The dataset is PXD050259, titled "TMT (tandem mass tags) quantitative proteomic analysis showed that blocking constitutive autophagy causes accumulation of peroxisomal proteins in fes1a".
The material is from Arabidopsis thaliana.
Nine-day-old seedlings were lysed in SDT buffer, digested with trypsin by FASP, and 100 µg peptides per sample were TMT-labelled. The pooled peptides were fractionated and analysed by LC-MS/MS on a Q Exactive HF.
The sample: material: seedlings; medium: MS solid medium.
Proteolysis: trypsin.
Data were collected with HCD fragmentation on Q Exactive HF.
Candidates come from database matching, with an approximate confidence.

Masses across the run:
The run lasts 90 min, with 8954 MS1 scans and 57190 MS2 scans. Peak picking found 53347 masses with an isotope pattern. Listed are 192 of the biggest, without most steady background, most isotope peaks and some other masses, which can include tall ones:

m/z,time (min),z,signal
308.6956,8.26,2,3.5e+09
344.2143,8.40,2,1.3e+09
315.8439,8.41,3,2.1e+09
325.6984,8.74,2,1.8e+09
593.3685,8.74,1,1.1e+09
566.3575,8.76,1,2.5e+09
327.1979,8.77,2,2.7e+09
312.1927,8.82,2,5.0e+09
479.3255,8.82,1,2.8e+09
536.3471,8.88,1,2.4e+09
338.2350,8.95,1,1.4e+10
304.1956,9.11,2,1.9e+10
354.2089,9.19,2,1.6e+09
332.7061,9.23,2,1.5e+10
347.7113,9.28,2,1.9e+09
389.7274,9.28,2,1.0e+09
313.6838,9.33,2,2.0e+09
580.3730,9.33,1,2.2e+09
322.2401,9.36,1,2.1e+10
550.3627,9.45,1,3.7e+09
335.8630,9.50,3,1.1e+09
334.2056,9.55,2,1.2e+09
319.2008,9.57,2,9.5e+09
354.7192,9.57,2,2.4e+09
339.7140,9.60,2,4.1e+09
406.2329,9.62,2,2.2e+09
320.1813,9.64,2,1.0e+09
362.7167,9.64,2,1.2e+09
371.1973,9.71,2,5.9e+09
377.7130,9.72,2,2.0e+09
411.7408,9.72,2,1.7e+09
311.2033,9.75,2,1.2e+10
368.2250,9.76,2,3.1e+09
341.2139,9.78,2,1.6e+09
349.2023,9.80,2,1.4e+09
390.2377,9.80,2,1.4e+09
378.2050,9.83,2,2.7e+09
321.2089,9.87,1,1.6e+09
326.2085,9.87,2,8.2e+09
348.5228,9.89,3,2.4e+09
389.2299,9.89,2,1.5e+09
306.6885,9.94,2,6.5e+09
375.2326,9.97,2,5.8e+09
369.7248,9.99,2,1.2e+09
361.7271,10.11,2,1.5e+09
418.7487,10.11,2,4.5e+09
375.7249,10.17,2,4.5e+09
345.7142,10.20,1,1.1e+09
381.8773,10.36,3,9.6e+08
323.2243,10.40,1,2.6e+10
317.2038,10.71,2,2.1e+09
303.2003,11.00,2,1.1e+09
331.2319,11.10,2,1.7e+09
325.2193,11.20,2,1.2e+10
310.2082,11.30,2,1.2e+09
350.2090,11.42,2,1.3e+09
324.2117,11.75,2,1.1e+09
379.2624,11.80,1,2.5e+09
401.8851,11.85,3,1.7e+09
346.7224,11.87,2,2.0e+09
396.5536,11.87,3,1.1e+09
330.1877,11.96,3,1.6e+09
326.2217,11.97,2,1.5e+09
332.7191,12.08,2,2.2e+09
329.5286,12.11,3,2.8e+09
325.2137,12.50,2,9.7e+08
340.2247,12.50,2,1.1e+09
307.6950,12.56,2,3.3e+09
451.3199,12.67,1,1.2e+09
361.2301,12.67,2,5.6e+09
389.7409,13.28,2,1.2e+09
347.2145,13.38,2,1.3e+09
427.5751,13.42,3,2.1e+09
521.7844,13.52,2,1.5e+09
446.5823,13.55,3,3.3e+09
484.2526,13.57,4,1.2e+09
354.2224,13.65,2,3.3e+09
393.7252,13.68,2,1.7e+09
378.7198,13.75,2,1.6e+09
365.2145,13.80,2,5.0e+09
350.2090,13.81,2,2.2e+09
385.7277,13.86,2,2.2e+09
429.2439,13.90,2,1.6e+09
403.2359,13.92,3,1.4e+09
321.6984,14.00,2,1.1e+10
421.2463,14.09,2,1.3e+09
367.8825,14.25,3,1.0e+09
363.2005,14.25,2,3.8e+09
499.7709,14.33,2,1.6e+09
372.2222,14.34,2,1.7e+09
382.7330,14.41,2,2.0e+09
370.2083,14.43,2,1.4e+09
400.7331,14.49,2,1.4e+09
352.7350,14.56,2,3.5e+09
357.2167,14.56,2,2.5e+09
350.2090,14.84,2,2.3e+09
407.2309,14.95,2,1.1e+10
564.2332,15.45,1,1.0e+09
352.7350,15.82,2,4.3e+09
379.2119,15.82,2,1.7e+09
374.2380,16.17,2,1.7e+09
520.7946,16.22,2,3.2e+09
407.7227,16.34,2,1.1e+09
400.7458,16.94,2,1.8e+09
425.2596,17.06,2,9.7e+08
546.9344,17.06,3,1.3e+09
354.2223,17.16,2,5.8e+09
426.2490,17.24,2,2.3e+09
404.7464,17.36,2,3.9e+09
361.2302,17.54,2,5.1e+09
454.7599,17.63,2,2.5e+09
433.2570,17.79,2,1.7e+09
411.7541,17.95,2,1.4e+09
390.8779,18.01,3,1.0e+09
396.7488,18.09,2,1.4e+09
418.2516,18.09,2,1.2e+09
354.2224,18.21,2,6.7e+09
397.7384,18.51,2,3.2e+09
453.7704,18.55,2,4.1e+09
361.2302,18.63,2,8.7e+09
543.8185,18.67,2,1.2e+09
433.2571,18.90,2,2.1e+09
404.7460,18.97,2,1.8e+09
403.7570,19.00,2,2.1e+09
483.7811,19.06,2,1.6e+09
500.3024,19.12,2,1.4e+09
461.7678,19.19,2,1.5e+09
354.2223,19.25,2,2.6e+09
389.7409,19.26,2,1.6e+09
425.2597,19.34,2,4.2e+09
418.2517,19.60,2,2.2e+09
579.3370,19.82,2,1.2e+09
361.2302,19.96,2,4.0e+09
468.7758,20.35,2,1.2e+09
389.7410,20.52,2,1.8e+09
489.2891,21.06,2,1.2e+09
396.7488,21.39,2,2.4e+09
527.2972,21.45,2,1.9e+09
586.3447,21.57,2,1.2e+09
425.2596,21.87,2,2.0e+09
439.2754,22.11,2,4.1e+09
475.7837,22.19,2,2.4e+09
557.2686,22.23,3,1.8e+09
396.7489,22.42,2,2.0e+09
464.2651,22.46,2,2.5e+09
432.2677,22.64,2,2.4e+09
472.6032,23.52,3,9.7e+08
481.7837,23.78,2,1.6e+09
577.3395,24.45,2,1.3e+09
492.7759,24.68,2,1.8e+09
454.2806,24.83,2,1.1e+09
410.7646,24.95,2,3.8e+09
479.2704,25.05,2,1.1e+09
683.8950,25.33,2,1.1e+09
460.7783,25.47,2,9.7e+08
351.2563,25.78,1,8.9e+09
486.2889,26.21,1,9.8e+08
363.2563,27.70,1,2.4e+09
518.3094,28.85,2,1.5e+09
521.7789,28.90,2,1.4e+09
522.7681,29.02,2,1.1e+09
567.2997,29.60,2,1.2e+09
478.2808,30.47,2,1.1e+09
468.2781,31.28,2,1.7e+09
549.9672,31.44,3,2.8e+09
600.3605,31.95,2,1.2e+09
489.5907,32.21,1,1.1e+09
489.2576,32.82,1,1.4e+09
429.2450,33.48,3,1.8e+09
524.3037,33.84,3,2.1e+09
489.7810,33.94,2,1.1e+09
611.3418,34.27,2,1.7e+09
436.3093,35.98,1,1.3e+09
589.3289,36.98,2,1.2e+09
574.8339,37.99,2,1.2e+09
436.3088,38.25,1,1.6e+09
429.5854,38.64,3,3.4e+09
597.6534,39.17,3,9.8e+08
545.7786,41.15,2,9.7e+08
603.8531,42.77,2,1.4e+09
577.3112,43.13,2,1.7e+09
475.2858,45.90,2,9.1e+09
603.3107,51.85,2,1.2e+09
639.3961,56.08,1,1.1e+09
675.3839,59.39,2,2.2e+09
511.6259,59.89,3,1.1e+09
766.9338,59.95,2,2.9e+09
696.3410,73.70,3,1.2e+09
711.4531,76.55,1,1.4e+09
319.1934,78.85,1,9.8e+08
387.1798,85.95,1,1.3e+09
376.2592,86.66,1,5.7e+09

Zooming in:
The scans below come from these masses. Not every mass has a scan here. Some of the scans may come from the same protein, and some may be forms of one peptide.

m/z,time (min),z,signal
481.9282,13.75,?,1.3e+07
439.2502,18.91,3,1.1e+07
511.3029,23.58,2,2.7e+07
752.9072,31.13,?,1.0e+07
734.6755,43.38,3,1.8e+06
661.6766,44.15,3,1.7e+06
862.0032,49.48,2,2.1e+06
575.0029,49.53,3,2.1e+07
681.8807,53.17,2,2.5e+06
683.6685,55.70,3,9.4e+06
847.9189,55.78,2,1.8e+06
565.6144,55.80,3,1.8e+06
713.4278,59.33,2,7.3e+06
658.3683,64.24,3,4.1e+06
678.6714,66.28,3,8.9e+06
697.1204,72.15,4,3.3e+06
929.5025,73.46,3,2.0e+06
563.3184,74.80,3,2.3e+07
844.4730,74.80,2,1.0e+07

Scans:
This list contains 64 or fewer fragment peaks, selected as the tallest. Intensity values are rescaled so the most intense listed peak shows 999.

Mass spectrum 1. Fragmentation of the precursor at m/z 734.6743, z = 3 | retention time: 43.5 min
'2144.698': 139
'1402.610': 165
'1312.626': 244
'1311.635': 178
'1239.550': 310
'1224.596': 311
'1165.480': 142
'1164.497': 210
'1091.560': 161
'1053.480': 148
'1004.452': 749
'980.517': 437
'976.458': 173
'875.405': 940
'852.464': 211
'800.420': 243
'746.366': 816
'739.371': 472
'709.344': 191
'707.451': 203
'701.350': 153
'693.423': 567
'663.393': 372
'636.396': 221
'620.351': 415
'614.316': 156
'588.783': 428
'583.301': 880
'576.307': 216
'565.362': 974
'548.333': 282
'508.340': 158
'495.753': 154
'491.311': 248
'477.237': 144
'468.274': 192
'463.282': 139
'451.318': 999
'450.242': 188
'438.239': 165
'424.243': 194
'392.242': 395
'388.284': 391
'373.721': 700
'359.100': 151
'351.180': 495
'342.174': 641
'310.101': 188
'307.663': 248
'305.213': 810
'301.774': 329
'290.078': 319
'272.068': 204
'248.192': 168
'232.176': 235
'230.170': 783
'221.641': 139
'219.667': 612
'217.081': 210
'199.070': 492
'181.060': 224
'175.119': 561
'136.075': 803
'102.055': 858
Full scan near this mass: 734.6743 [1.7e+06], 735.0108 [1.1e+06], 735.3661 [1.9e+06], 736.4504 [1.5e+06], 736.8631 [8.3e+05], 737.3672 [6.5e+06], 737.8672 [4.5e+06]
Best match: [+304.2071]-YDYEEC[+57.0215]ESEGANK[+304.2071]
Estimated confidence: fairly confident
Assignments:
immonium E	102.055
immonium Y	136.075
cleaved tag	305.213
y1+	451.318
b1+	468.274
y2-NH3+	548.333
y2+	565.362
b2+	583.301
y3+	636.396
y4+	693.423
b3+	746.366
b4+	875.405
a5+	976.458
b5+	1004.452
b6+	1164.497

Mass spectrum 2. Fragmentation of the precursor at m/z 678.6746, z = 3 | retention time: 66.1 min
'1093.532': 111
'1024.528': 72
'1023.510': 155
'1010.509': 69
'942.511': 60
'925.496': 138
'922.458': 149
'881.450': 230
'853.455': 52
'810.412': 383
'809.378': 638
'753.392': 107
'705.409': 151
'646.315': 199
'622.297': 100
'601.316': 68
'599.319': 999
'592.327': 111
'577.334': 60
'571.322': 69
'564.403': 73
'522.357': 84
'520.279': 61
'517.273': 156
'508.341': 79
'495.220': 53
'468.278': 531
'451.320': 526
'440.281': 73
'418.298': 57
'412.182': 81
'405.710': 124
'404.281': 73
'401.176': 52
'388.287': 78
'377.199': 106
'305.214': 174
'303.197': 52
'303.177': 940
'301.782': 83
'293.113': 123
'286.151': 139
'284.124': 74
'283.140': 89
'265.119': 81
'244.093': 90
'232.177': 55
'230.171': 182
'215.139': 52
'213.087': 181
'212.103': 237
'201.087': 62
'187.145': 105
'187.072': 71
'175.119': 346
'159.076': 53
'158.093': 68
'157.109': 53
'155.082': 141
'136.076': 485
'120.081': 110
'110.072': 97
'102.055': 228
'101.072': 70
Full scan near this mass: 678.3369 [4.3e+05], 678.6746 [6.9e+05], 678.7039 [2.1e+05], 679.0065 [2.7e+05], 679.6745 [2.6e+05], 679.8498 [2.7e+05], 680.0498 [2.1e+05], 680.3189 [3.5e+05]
Best match: [+304.2071]-YMPGGAETIYEVDQR at M+1
Estimated confidence: confident
From: Probable cytosolic oligopeptidase A (CYOP, Q949P2)
Assignments:
immonium Q	101.072
immonium E	102.055
immonium Y	136.076
internal PG	155.082
y1-H2O+	157.109
y1-NH3+	158.093
y1+	175.119
internal TI-CO	187.145
internal AE	201.087
internal PGG	212.103
internal TI	215.139
internal DQ	244.093
internal YE-CO	265.119
internal PGGA	283.140
y2-NH3+	286.151
internal YE	293.113
y2+	303.177
cleaved tag	305.214
y3-NH3+	401.176
internal PGGAE	412.182
a1+	440.281
b1+	468.278
y4+	517.273
a2+	571.322
b2+	599.319
y5+	646.315
b4+	753.392
y6+	809.378
b5+	810.412
a6+	853.455
b6+	881.450
y7+	922.458
y8+	1023.510
b8-H2O+	1093.532

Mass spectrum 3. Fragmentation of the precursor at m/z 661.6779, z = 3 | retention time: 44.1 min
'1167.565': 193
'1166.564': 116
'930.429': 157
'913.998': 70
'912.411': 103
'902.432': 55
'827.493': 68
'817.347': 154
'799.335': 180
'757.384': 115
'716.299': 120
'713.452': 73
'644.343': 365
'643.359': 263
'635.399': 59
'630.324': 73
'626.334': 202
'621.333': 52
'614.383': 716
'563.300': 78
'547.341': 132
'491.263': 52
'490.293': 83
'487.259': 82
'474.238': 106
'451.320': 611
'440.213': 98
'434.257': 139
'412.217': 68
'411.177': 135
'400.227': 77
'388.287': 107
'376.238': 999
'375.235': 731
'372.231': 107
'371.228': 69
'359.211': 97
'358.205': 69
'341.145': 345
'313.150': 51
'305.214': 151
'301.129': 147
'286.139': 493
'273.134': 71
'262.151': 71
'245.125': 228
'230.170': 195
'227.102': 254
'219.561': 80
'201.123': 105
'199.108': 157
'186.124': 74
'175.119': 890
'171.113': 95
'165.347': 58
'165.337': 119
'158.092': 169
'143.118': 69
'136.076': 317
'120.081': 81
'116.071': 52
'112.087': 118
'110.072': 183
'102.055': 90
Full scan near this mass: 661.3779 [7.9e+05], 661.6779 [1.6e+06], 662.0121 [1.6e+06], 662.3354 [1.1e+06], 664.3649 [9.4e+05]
Best match: HYQTGETLPENVYK[+304.2071]
Estimated confidence: confident
From: Probable cytosolic oligopeptidase A (CYOP, Q949P2)
Assignments:
immonium E	102.055
immonium H	110.072
immonium Y	136.076
a2+	273.134
b2+	301.129
cleaved tag	305.214
internal PEN	341.145
b3-H2O+	411.177
internal PENV	440.213
y1+	451.320
y2+	614.383
y3+	713.452
b6+	716.299
b7-H2O+	799.335
b7+	817.347
y4+	827.493
a8+	902.432
b8-H2O+	912.411
b8+	930.429

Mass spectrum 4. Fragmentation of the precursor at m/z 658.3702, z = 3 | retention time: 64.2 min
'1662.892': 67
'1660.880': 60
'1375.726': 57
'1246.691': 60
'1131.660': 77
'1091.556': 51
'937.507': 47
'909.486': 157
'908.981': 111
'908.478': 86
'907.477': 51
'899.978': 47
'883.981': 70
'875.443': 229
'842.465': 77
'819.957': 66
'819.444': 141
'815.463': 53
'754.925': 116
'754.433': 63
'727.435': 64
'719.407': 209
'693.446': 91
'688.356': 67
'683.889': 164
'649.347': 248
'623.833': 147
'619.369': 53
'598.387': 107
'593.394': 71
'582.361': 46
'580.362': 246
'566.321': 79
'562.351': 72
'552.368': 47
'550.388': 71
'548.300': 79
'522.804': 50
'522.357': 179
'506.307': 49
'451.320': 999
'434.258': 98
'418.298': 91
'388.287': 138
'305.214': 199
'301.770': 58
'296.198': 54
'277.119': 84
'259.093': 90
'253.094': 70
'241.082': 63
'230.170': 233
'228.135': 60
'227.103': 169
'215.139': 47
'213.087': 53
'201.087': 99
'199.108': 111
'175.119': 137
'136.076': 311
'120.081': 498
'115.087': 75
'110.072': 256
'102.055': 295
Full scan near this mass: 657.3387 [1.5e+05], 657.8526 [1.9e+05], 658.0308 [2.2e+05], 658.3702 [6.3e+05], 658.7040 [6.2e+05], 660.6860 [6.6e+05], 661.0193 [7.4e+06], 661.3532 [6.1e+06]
Best match: [+304.2071]-ERLEAIDDEFK[+304.2071]
Estimated confidence: fairly confident
From: Succinate dehydrogenase [ubiquinone] iron-sulfur subunit 1, mitochondrial (SDH2-1, Q8LBZ7) (or a close relative)
Assignments:
immonium E	102.055
immonium F	120.081
cleaved tag	305.214
b1+	434.258
y1+	451.320
b7++	566.321
y2+	598.387
b8++	623.833
b9++	688.356
y3+	727.435
b4-NH3+	815.463
y4+	842.465
b9+	1375.726

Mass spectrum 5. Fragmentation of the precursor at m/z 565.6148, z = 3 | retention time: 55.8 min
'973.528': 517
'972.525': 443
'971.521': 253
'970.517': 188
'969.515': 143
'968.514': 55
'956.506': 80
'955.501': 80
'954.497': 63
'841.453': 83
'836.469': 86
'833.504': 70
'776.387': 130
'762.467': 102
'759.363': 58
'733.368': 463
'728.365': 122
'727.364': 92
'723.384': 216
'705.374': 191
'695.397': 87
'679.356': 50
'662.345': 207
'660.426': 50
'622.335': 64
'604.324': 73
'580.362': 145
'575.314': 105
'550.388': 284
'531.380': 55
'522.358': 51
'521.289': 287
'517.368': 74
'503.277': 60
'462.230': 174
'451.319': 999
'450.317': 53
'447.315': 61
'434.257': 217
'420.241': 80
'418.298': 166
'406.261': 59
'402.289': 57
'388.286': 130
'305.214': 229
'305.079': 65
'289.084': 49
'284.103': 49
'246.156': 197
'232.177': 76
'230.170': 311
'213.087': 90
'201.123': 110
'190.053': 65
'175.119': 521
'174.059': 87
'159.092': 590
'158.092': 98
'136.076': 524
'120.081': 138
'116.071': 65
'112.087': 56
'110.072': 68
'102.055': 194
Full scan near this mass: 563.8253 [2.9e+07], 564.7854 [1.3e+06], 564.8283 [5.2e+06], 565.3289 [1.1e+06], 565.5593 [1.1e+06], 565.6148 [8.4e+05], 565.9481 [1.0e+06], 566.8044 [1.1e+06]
Best match: [+304.2071]-ESPDWNSLSEAR
Estimated confidence: confident
From: Probable cytosolic oligopeptidase A (CYOP, Q949P2)
Assignments:
immonium E	102.055
immonium R-NH3	112.087
y1-NH3+	158.092
immonium W	159.092
y1+	175.119
y2+	246.156
cleaved tag	305.214
a1+	406.261
b1+	434.257
y4+	462.230
b2-H2O+	503.277
b2+	521.289
y5+	575.314
y6+	662.345
a4+	705.374
b4+	733.368
y7-NH3+	759.363
y7+	776.387

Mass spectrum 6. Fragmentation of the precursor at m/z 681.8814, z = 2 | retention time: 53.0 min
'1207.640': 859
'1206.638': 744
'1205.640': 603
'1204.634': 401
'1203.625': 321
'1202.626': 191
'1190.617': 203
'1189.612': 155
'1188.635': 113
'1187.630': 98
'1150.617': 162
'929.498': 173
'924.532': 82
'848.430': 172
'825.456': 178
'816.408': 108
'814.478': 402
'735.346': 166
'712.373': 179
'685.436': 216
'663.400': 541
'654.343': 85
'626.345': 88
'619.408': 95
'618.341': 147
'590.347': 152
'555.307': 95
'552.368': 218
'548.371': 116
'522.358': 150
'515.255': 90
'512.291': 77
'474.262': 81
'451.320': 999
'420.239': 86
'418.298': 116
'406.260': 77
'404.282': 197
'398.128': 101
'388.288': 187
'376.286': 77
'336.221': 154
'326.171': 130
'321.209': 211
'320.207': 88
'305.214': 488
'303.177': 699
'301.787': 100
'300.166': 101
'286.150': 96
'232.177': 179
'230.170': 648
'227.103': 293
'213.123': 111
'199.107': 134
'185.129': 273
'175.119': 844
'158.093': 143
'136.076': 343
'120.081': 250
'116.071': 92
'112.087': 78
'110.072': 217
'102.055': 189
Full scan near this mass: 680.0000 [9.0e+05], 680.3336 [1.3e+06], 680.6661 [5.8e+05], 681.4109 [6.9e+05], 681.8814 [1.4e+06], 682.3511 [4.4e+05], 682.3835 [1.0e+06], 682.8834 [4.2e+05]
Best match: [+304.2071]-EDEGLVAGIR
Estimated confidence: confident
From: Probable cytosolic oligopeptidase A (CYOP, Q949P2)
Assignments:
immonium E	102.055
immonium R-NH3	112.087
y1-NH3+	158.093
y1+	175.119
cleaved tag	305.214
a1+	406.260
y7+	685.436
b4+	735.346
y8+	814.478
b5+	848.430
y9+	929.498
b9+	1188.635

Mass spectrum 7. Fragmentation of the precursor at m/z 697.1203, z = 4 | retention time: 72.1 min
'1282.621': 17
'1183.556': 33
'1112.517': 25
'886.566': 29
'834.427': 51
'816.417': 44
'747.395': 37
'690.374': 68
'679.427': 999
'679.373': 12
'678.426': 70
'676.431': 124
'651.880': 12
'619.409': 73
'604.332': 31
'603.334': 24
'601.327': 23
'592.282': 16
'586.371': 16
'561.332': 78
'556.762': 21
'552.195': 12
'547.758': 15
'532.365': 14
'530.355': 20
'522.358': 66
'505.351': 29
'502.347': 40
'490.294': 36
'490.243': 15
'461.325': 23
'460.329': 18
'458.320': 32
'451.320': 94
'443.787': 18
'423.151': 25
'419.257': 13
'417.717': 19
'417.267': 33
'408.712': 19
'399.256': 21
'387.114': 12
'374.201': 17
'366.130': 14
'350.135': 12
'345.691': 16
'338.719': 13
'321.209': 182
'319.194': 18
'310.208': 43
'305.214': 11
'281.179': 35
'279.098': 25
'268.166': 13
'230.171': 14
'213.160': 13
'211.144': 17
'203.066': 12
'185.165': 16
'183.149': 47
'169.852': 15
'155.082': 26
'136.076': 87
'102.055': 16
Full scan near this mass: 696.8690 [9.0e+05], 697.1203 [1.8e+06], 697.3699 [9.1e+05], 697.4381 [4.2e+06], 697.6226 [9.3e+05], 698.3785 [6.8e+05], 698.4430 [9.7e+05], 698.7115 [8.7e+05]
Best match: [+304.2071]-NAAEGSYDAVIVDSSDPIGPAK[+304.2071] at M+1
Estimated confidence: confident
From: Spermidine synthase 1 (SPDSYN1, Q9ZUB3)
Assignments:
immonium E	102.055
immonium Y	136.076
internal PIG	268.166
cleaved tag	305.214
y3++	310.208
y4++	338.719
internal YDA	350.135
internal SYD	366.130
b1+	419.257
internal GSYD	423.151
y6++	443.787
y1+	451.320
b2+	490.294
y2+	522.358
b3+	561.332
y3+	619.409
y4+	676.431
b4+	690.374
b5+	747.395
b6-H2O+	816.417
b6+	834.427
y6+	886.566
b8+	1112.517
b9+	1183.556
b10+	1282.621

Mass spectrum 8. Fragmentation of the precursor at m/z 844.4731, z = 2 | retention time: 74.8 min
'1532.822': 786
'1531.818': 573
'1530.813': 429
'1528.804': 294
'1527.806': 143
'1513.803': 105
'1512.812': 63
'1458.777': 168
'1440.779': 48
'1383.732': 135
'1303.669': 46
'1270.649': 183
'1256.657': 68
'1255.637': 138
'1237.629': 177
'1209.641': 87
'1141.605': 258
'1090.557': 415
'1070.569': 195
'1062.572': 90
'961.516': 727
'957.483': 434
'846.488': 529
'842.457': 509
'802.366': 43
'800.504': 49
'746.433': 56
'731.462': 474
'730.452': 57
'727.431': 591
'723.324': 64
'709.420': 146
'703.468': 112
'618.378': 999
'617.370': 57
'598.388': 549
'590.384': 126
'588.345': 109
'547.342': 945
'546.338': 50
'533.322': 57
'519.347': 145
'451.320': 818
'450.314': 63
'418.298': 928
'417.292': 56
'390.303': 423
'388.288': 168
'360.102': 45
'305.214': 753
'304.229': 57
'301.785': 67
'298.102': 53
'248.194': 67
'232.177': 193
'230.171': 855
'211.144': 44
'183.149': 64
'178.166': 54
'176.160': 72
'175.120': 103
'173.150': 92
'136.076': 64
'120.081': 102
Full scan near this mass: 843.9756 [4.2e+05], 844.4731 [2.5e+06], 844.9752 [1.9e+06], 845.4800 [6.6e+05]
Relative to scan 4, the neutral mass is about 285.16 Da lighter. Shared peaks include scan 4's y1+, y2+, y3+ and y4+. Moved by the same mass: that scan's b9+ to 1090.557 (b7+ here).
Best match: [+304.2071]-LEAIDDEFK[+304.2071]
Estimated confidence: confident
From: Succinate dehydrogenase [ubiquinone] iron-sulfur subunit 1, mitochondrial (SDH2-1, Q8LBZ7) (or a close relative)
Assignments:
immonium F	120.081
cleaved tag	305.214
internal DDE	360.102
a1+	390.303
b1+	418.298
y1+	451.320
a2+	519.347
b2+	547.342
a3+	590.384
y2+	598.388
b3+	618.378
a4+	703.468
y3-H2O+	709.420
y3+	727.431
b4+	731.462
y4+	842.457
b5+	846.488
y5+	957.483
b6+	961.516
y6+	1070.569
b7+	1090.557
y7+	1141.605
b8+	1237.629
y8+	1270.649

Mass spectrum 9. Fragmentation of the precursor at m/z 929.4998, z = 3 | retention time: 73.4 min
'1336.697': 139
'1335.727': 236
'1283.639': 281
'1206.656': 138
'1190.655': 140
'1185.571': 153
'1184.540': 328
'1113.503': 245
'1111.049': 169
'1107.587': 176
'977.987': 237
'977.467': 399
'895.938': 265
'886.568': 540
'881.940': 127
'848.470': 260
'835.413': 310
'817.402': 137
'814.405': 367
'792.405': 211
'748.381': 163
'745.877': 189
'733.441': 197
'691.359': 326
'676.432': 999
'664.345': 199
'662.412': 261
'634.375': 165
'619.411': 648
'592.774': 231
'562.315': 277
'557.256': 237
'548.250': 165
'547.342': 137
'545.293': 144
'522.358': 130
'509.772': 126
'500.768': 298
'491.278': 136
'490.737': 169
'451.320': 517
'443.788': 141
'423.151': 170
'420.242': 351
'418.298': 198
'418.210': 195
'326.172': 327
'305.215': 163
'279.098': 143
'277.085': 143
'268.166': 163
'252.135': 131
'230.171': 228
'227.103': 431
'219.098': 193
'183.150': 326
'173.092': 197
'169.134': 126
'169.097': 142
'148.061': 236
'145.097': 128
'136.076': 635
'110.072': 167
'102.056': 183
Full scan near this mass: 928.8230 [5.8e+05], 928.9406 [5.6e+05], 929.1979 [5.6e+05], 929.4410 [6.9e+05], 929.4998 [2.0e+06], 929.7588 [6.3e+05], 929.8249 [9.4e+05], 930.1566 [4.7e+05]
Best match: [+304.2071]-N[+0.9840]AAEGSYDAVIVDSSDPIGPAK[+304.2071] at M+1
Estimated confidence: tentative
From: Spermidine synthase 1 (SPDSYN1, Q9ZUB3), if the peptide is right
Assignments:
immonium E	102.056
immonium Y	136.076
internal PIG	268.166
cleaved tag	305.215
internal DPI	326.172
b1+	420.242
internal GSYD	423.151
y6++	443.788
y1+	451.320
b2+	491.278
y2+	522.358
b3-NH3+	545.293
b3+	562.315
y3+	619.411
y4+	676.432
b4+	691.359
b5+	748.381
b6-H2O+	817.402
b6+	835.413
y6+	886.568
b8+	1113.503
b9+	1184.540

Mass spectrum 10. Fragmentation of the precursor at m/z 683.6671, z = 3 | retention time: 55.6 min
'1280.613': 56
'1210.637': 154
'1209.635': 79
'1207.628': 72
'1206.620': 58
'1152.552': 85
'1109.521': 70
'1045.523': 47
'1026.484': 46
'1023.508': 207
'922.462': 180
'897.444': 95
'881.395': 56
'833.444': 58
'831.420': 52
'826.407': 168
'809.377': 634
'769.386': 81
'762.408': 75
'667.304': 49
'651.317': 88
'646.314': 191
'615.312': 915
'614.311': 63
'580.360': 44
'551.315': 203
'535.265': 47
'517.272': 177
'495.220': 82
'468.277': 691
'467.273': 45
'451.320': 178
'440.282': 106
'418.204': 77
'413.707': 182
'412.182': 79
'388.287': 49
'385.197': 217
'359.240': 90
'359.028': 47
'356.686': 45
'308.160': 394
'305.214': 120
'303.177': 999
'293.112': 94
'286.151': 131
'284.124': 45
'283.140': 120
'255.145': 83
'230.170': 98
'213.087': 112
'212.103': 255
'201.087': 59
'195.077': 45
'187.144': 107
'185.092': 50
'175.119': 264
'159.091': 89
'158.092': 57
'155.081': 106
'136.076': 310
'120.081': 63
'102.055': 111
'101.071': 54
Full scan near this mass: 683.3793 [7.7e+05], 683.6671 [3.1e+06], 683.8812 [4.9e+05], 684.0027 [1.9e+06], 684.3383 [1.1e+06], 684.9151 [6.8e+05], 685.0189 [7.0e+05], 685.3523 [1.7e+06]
Best match: [+304.2071]-YM[+15.9949]PGGAETIYEVDQR
Estimated confidence: confident
From: Probable cytosolic oligopeptidase A (CYOP, Q949P2)
Assignments:
immonium Q	101.071
immonium E	102.055
immonium Y	136.076
internal PG	155.081
y1-NH3+	158.092
y1+	175.119
internal AE	201.087
internal PGG	212.103
internal PGGA	283.140
y2-NH3+	286.151
internal YE	293.112
y2+	303.177
cleaved tag	305.214
internal PGGAE	412.182
y3+	418.204
a1+	440.282
b1+	468.277
y4+	517.272
b2-CH4SO+	551.315
b2+	615.312
y5+	646.314
b5-CH4SO+	762.408
b4+	769.386
y6+	809.377
b5+	826.407
b6-CH4SO+	833.444
b6+	897.444
y7+	922.462
y8+	1023.508
b7+	1026.484
b8-H2O+	1109.521
y9+	1152.552
y11+	1280.613

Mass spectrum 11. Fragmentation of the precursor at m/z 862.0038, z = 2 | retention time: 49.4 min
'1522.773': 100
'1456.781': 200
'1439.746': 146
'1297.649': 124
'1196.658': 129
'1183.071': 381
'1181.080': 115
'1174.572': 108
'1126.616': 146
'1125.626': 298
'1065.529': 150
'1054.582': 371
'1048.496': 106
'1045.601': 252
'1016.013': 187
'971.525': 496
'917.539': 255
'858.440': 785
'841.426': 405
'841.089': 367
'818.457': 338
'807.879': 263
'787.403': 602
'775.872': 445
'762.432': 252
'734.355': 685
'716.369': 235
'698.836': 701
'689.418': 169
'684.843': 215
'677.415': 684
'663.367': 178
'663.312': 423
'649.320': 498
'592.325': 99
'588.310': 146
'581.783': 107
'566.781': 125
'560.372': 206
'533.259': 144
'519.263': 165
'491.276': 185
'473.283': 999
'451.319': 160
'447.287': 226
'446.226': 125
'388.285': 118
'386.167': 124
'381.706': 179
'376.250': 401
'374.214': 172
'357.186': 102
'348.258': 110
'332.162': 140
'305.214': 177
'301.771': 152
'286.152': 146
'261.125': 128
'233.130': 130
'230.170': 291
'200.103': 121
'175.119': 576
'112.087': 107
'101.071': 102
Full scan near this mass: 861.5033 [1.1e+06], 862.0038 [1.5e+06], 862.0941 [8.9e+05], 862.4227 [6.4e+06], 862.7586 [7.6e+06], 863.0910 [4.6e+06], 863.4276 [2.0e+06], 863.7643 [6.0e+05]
Best match: [+304.2071]-AAIEEVQPEK[+304.2071] at M+1
Estimated confidence: confident
From: Probable cytosolic oligopeptidase A (CYOP, Q949P2)
Assignments:
immonium Q	101.071
cleaved tag	305.214
a1+	348.258
b1+	376.250
b2+	447.287
y1+	451.319
b3+	560.372
y3+	677.415
b4+	689.418
b5+	818.457

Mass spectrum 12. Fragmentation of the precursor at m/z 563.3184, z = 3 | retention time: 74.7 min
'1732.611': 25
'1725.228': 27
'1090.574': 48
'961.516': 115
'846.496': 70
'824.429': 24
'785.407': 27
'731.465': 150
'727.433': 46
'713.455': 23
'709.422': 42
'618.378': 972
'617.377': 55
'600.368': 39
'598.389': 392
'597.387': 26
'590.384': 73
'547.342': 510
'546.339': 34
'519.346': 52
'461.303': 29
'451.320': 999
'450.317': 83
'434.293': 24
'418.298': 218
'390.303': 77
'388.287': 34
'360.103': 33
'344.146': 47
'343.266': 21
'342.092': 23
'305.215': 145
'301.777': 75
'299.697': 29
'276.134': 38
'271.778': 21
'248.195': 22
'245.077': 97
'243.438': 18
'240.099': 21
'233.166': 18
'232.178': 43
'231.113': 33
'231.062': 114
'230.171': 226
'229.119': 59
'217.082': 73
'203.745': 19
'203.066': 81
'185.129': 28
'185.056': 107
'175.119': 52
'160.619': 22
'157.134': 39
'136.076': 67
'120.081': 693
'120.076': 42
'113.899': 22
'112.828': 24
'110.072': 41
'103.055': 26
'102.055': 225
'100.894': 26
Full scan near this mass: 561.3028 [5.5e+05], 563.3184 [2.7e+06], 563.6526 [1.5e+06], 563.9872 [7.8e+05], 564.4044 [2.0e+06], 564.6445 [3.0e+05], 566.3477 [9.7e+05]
The same neutral mass as scan 8, in a different charge state and at about the same time. The peaks in common include scan 8's b2+, b3+, b4+, b5+, b6+, y1+, y2+ and y3+.
Best match: [+304.2071]-LEAIDDEFK[+304.2071]
Estimated confidence: confident
From: Succinate dehydrogenase [ubiquinone] iron-sulfur subunit 1, mitochondrial (SDH2-1, Q8LBZ7) (or a close relative)
Assignments:
immonium E	102.055
immonium F	120.081
internal AI-CO	157.134
internal AI	185.129
internal DD-CO	203.066
internal DE-CO	217.082
internal ID	229.119
internal DD	231.062
internal DE	245.077
y2++	299.697
cleaved tag	305.215
internal DDE-H2O	342.092
internal IDD	344.146
internal DDE	360.103
a1+	390.303
b1+	418.298
y1-NH3+	434.293
y1+	451.320
a2+	519.346
b2+	547.342
a3+	590.384
y2+	598.389
b3-H2O+	600.368
b3+	618.378
y3-H2O+	709.422
b4-H2O+	713.455
y3+	727.433
b4+	731.465
b5+	846.496
b6+	961.516

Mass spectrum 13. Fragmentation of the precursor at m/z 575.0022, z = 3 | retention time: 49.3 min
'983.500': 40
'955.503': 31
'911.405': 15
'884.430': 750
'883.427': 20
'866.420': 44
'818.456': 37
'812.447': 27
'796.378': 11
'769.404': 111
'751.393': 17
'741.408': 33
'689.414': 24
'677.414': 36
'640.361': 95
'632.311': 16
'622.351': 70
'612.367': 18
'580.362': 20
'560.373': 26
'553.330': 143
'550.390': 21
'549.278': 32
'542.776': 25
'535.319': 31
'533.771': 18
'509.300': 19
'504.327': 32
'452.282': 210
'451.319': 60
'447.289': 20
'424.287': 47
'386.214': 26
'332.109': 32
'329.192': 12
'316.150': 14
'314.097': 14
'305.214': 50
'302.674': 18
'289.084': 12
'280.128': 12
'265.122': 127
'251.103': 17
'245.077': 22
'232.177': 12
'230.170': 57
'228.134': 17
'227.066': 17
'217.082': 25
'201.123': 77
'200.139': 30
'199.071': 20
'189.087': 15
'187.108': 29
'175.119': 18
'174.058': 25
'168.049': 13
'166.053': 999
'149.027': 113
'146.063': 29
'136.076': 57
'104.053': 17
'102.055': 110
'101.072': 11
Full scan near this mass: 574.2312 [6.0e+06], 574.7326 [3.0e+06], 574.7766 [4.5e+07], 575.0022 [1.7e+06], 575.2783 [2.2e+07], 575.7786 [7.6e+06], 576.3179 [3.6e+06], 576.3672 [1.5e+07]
Best match: [+304.2071]-AAIEEVQPEK[+304.2071] at M+1
Estimated confidence: fairly confident
From: Probable cytosolic oligopeptidase A (CYOP, Q949P2)
Assignments:
immonium Q	101.072
immonium E	102.055
cleaved tag	305.214
b2+	447.289
y1+	451.319
b3+	560.373
y2+	580.362
y3+	677.414
b4+	689.414
b5+	818.456

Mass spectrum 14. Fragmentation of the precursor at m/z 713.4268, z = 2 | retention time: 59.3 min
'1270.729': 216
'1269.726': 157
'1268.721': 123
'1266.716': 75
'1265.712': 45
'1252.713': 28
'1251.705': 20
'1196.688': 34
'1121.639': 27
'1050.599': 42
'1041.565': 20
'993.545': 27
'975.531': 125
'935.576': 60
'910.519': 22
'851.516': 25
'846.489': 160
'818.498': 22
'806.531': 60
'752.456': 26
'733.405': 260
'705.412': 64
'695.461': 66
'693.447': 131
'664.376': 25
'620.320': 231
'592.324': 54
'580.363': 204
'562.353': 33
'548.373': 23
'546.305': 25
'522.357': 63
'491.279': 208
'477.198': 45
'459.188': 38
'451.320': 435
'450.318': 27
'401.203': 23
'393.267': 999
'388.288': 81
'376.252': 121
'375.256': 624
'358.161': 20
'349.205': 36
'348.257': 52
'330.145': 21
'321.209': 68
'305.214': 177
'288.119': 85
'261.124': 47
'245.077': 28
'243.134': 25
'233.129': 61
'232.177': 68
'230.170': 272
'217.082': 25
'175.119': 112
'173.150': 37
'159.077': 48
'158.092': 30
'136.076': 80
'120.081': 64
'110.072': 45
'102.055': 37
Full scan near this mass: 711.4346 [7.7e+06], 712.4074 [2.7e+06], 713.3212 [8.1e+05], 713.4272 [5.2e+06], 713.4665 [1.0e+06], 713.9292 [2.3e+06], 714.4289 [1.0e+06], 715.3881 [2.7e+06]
Best match: [+304.2071]-ADELLEK[+304.2071]
Estimated confidence: fairly confident
From: Probable cytosolic oligopeptidase A (CYOP, Q949P2)
Assignments:
immonium E	102.055
cleaved tag	305.214
a1+	348.257
internal DEL	358.161
b1+	376.252
y1+	451.320
b2+	491.279
y2-H2O+	562.353
y2+	580.363
a3+	592.324
b3+	620.320
y3+	693.447
a4+	705.412
b4+	733.405
y4+	806.531
a5+	818.498
b5+	846.489
y5+	935.576
b6+	975.531
y6+	1050.599

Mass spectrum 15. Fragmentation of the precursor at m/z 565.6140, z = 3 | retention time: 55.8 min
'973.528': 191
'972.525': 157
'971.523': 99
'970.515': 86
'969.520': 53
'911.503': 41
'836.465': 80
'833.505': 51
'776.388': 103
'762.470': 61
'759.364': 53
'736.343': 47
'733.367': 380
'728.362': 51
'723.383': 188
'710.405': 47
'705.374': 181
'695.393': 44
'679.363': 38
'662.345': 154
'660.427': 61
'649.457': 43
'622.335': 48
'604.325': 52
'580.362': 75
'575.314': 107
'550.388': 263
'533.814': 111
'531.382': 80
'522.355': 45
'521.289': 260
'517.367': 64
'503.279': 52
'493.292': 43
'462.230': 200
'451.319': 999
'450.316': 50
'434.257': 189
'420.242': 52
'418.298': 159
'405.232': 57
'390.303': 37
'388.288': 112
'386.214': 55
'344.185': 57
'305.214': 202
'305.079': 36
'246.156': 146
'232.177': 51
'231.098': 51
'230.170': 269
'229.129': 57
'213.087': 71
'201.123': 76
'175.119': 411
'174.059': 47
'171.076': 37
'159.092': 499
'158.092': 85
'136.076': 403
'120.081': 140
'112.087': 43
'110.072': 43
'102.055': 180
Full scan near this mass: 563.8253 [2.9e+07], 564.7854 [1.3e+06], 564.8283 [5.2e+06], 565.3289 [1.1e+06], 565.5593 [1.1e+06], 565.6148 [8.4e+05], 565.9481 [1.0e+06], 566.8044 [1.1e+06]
The same precursor as scan 5 and at about the same time. Recurring here: scan 5's b2+, b4+, y1+, y2+, y4+, y5+, y6+ and y7+.
Best match: [+304.2071]-ESPDWNSLSEAR
Estimated confidence: confident
From: Probable cytosolic oligopeptidase A (CYOP, Q949P2)
Assignments:
immonium E	102.055
immonium R-NH3	112.087
y1-NH3+	158.092
immonium W	159.092
y1+	175.119
y2-NH3+	229.129
y2+	246.156
cleaved tag	305.214
b1+	434.257
y4+	462.230
a2+	493.292
b2-H2O+	503.279
b2+	521.289
y5+	575.314
y6+	662.345
a4+	705.374
b4+	733.367
y7-NH3+	759.364
y7+	776.388

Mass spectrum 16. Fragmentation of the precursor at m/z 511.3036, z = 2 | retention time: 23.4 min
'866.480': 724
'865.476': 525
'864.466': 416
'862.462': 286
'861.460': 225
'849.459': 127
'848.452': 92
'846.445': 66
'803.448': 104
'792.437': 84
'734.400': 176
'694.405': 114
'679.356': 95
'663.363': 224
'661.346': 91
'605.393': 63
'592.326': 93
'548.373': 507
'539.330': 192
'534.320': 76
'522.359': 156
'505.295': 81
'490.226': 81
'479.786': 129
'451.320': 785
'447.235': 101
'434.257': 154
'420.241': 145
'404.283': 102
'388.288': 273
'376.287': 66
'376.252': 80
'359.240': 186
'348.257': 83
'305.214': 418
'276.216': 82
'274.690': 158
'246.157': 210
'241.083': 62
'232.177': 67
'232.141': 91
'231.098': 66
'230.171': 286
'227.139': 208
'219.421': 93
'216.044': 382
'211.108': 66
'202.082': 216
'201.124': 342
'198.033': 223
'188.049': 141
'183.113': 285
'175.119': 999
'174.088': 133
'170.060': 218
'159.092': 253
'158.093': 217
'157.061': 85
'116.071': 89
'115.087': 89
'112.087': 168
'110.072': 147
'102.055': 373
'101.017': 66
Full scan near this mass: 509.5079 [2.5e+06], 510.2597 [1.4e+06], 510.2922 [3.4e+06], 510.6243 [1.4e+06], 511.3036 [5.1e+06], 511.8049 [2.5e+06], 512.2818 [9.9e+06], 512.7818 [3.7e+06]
Best match: [+304.2071]-ASAEAIR
Estimated confidence: leaning
From: hypothetical protein (AT9943_LOCUS17247, A0A7G2F2D5) (or a close relative), if the peptide is right
Assignments:
immonium E	102.055
immonium R-NH3	112.087
y1-NH3+	158.093
y1+	175.119
cleaved tag	305.214
a1+	348.257
y3+	359.240
b1+	376.252
b3+	534.320
b4+	663.363
b5+	734.400

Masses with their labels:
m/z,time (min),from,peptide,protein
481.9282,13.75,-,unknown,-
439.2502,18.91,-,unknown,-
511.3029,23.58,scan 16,[+304.2071]-ASAEAIR (uncertain),"hypothetical protein (A0A7G2F2D5) (or a close relative), if the peptide is right"
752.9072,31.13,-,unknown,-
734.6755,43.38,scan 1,[+304.2071]-YDYEEC[+57.0215]ESEGANK[+304.2071],-
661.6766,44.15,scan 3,HYQTGETLPENVYK[+304.2071],CYOP
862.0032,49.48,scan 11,[+304.2071]-AAIEEVQPEK[+304.2071] at M+1,CYOP
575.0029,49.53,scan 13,[+304.2071]-AAIEEVQPEK[+304.2071] at M+1,CYOP
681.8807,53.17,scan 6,[+304.2071]-EDEGLVAGIR,CYOP
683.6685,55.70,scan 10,[+304.2071]-YM[+15.9949]PGGAETIYEVDQR,CYOP
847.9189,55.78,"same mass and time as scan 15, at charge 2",[+304.2071]-ESPDWNSLSEAR,CYOP
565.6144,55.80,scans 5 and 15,[+304.2071]-ESPDWNSLSEAR,CYOP
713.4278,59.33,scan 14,[+304.2071]-ADELLEK[+304.2071],CYOP
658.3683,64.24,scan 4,[+304.2071]-ERLEAIDDEFK[+304.2071],SDH2-1 (or a close relative)
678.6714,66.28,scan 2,[+304.2071]-YMPGGAETIYEVDQR at M+1,CYOP
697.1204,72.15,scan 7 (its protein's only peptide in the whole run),[+304.2071]-NAAEGSYDAVIVDSSDPIGPAK[+304.2071] at M+1,SPDSYN1 (rests on one peptide)
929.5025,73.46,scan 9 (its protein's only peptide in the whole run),[+304.2071]-N[+0.9840]AAEGSYDAVIVDSSDPIGPAK[+304.2071] at M+1 (uncertain),"SPDSYN1, if the peptide is right (rests on one peptide)"
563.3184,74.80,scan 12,[+304.2071]-LEAIDDEFK[+304.2071],SDH2-1 (or a close relative)
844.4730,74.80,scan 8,[+304.2071]-LEAIDDEFK[+304.2071],SDH2-1 (or a close relative)

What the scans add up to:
- Scans 2, 3, 5, 6, 10, 11, 13, 14 and 15: 6 peptides of Probable cytosolic oligopeptidase A (CYOP, Q949P2). These scans cover residues 90-99, 121-132, 301-307, 496-505, 535-548 and 579-593 of its 701 residues.
- Scans 4, 8 and 12: 2 peptides of Succinate dehydrogenase [ubiquinone] iron-sulfur subunit 1, mitochondrial (SDH2-1, Q8LBZ7). These scans cover residues 237-247 of its 279 residues. Each could also come from a close relative.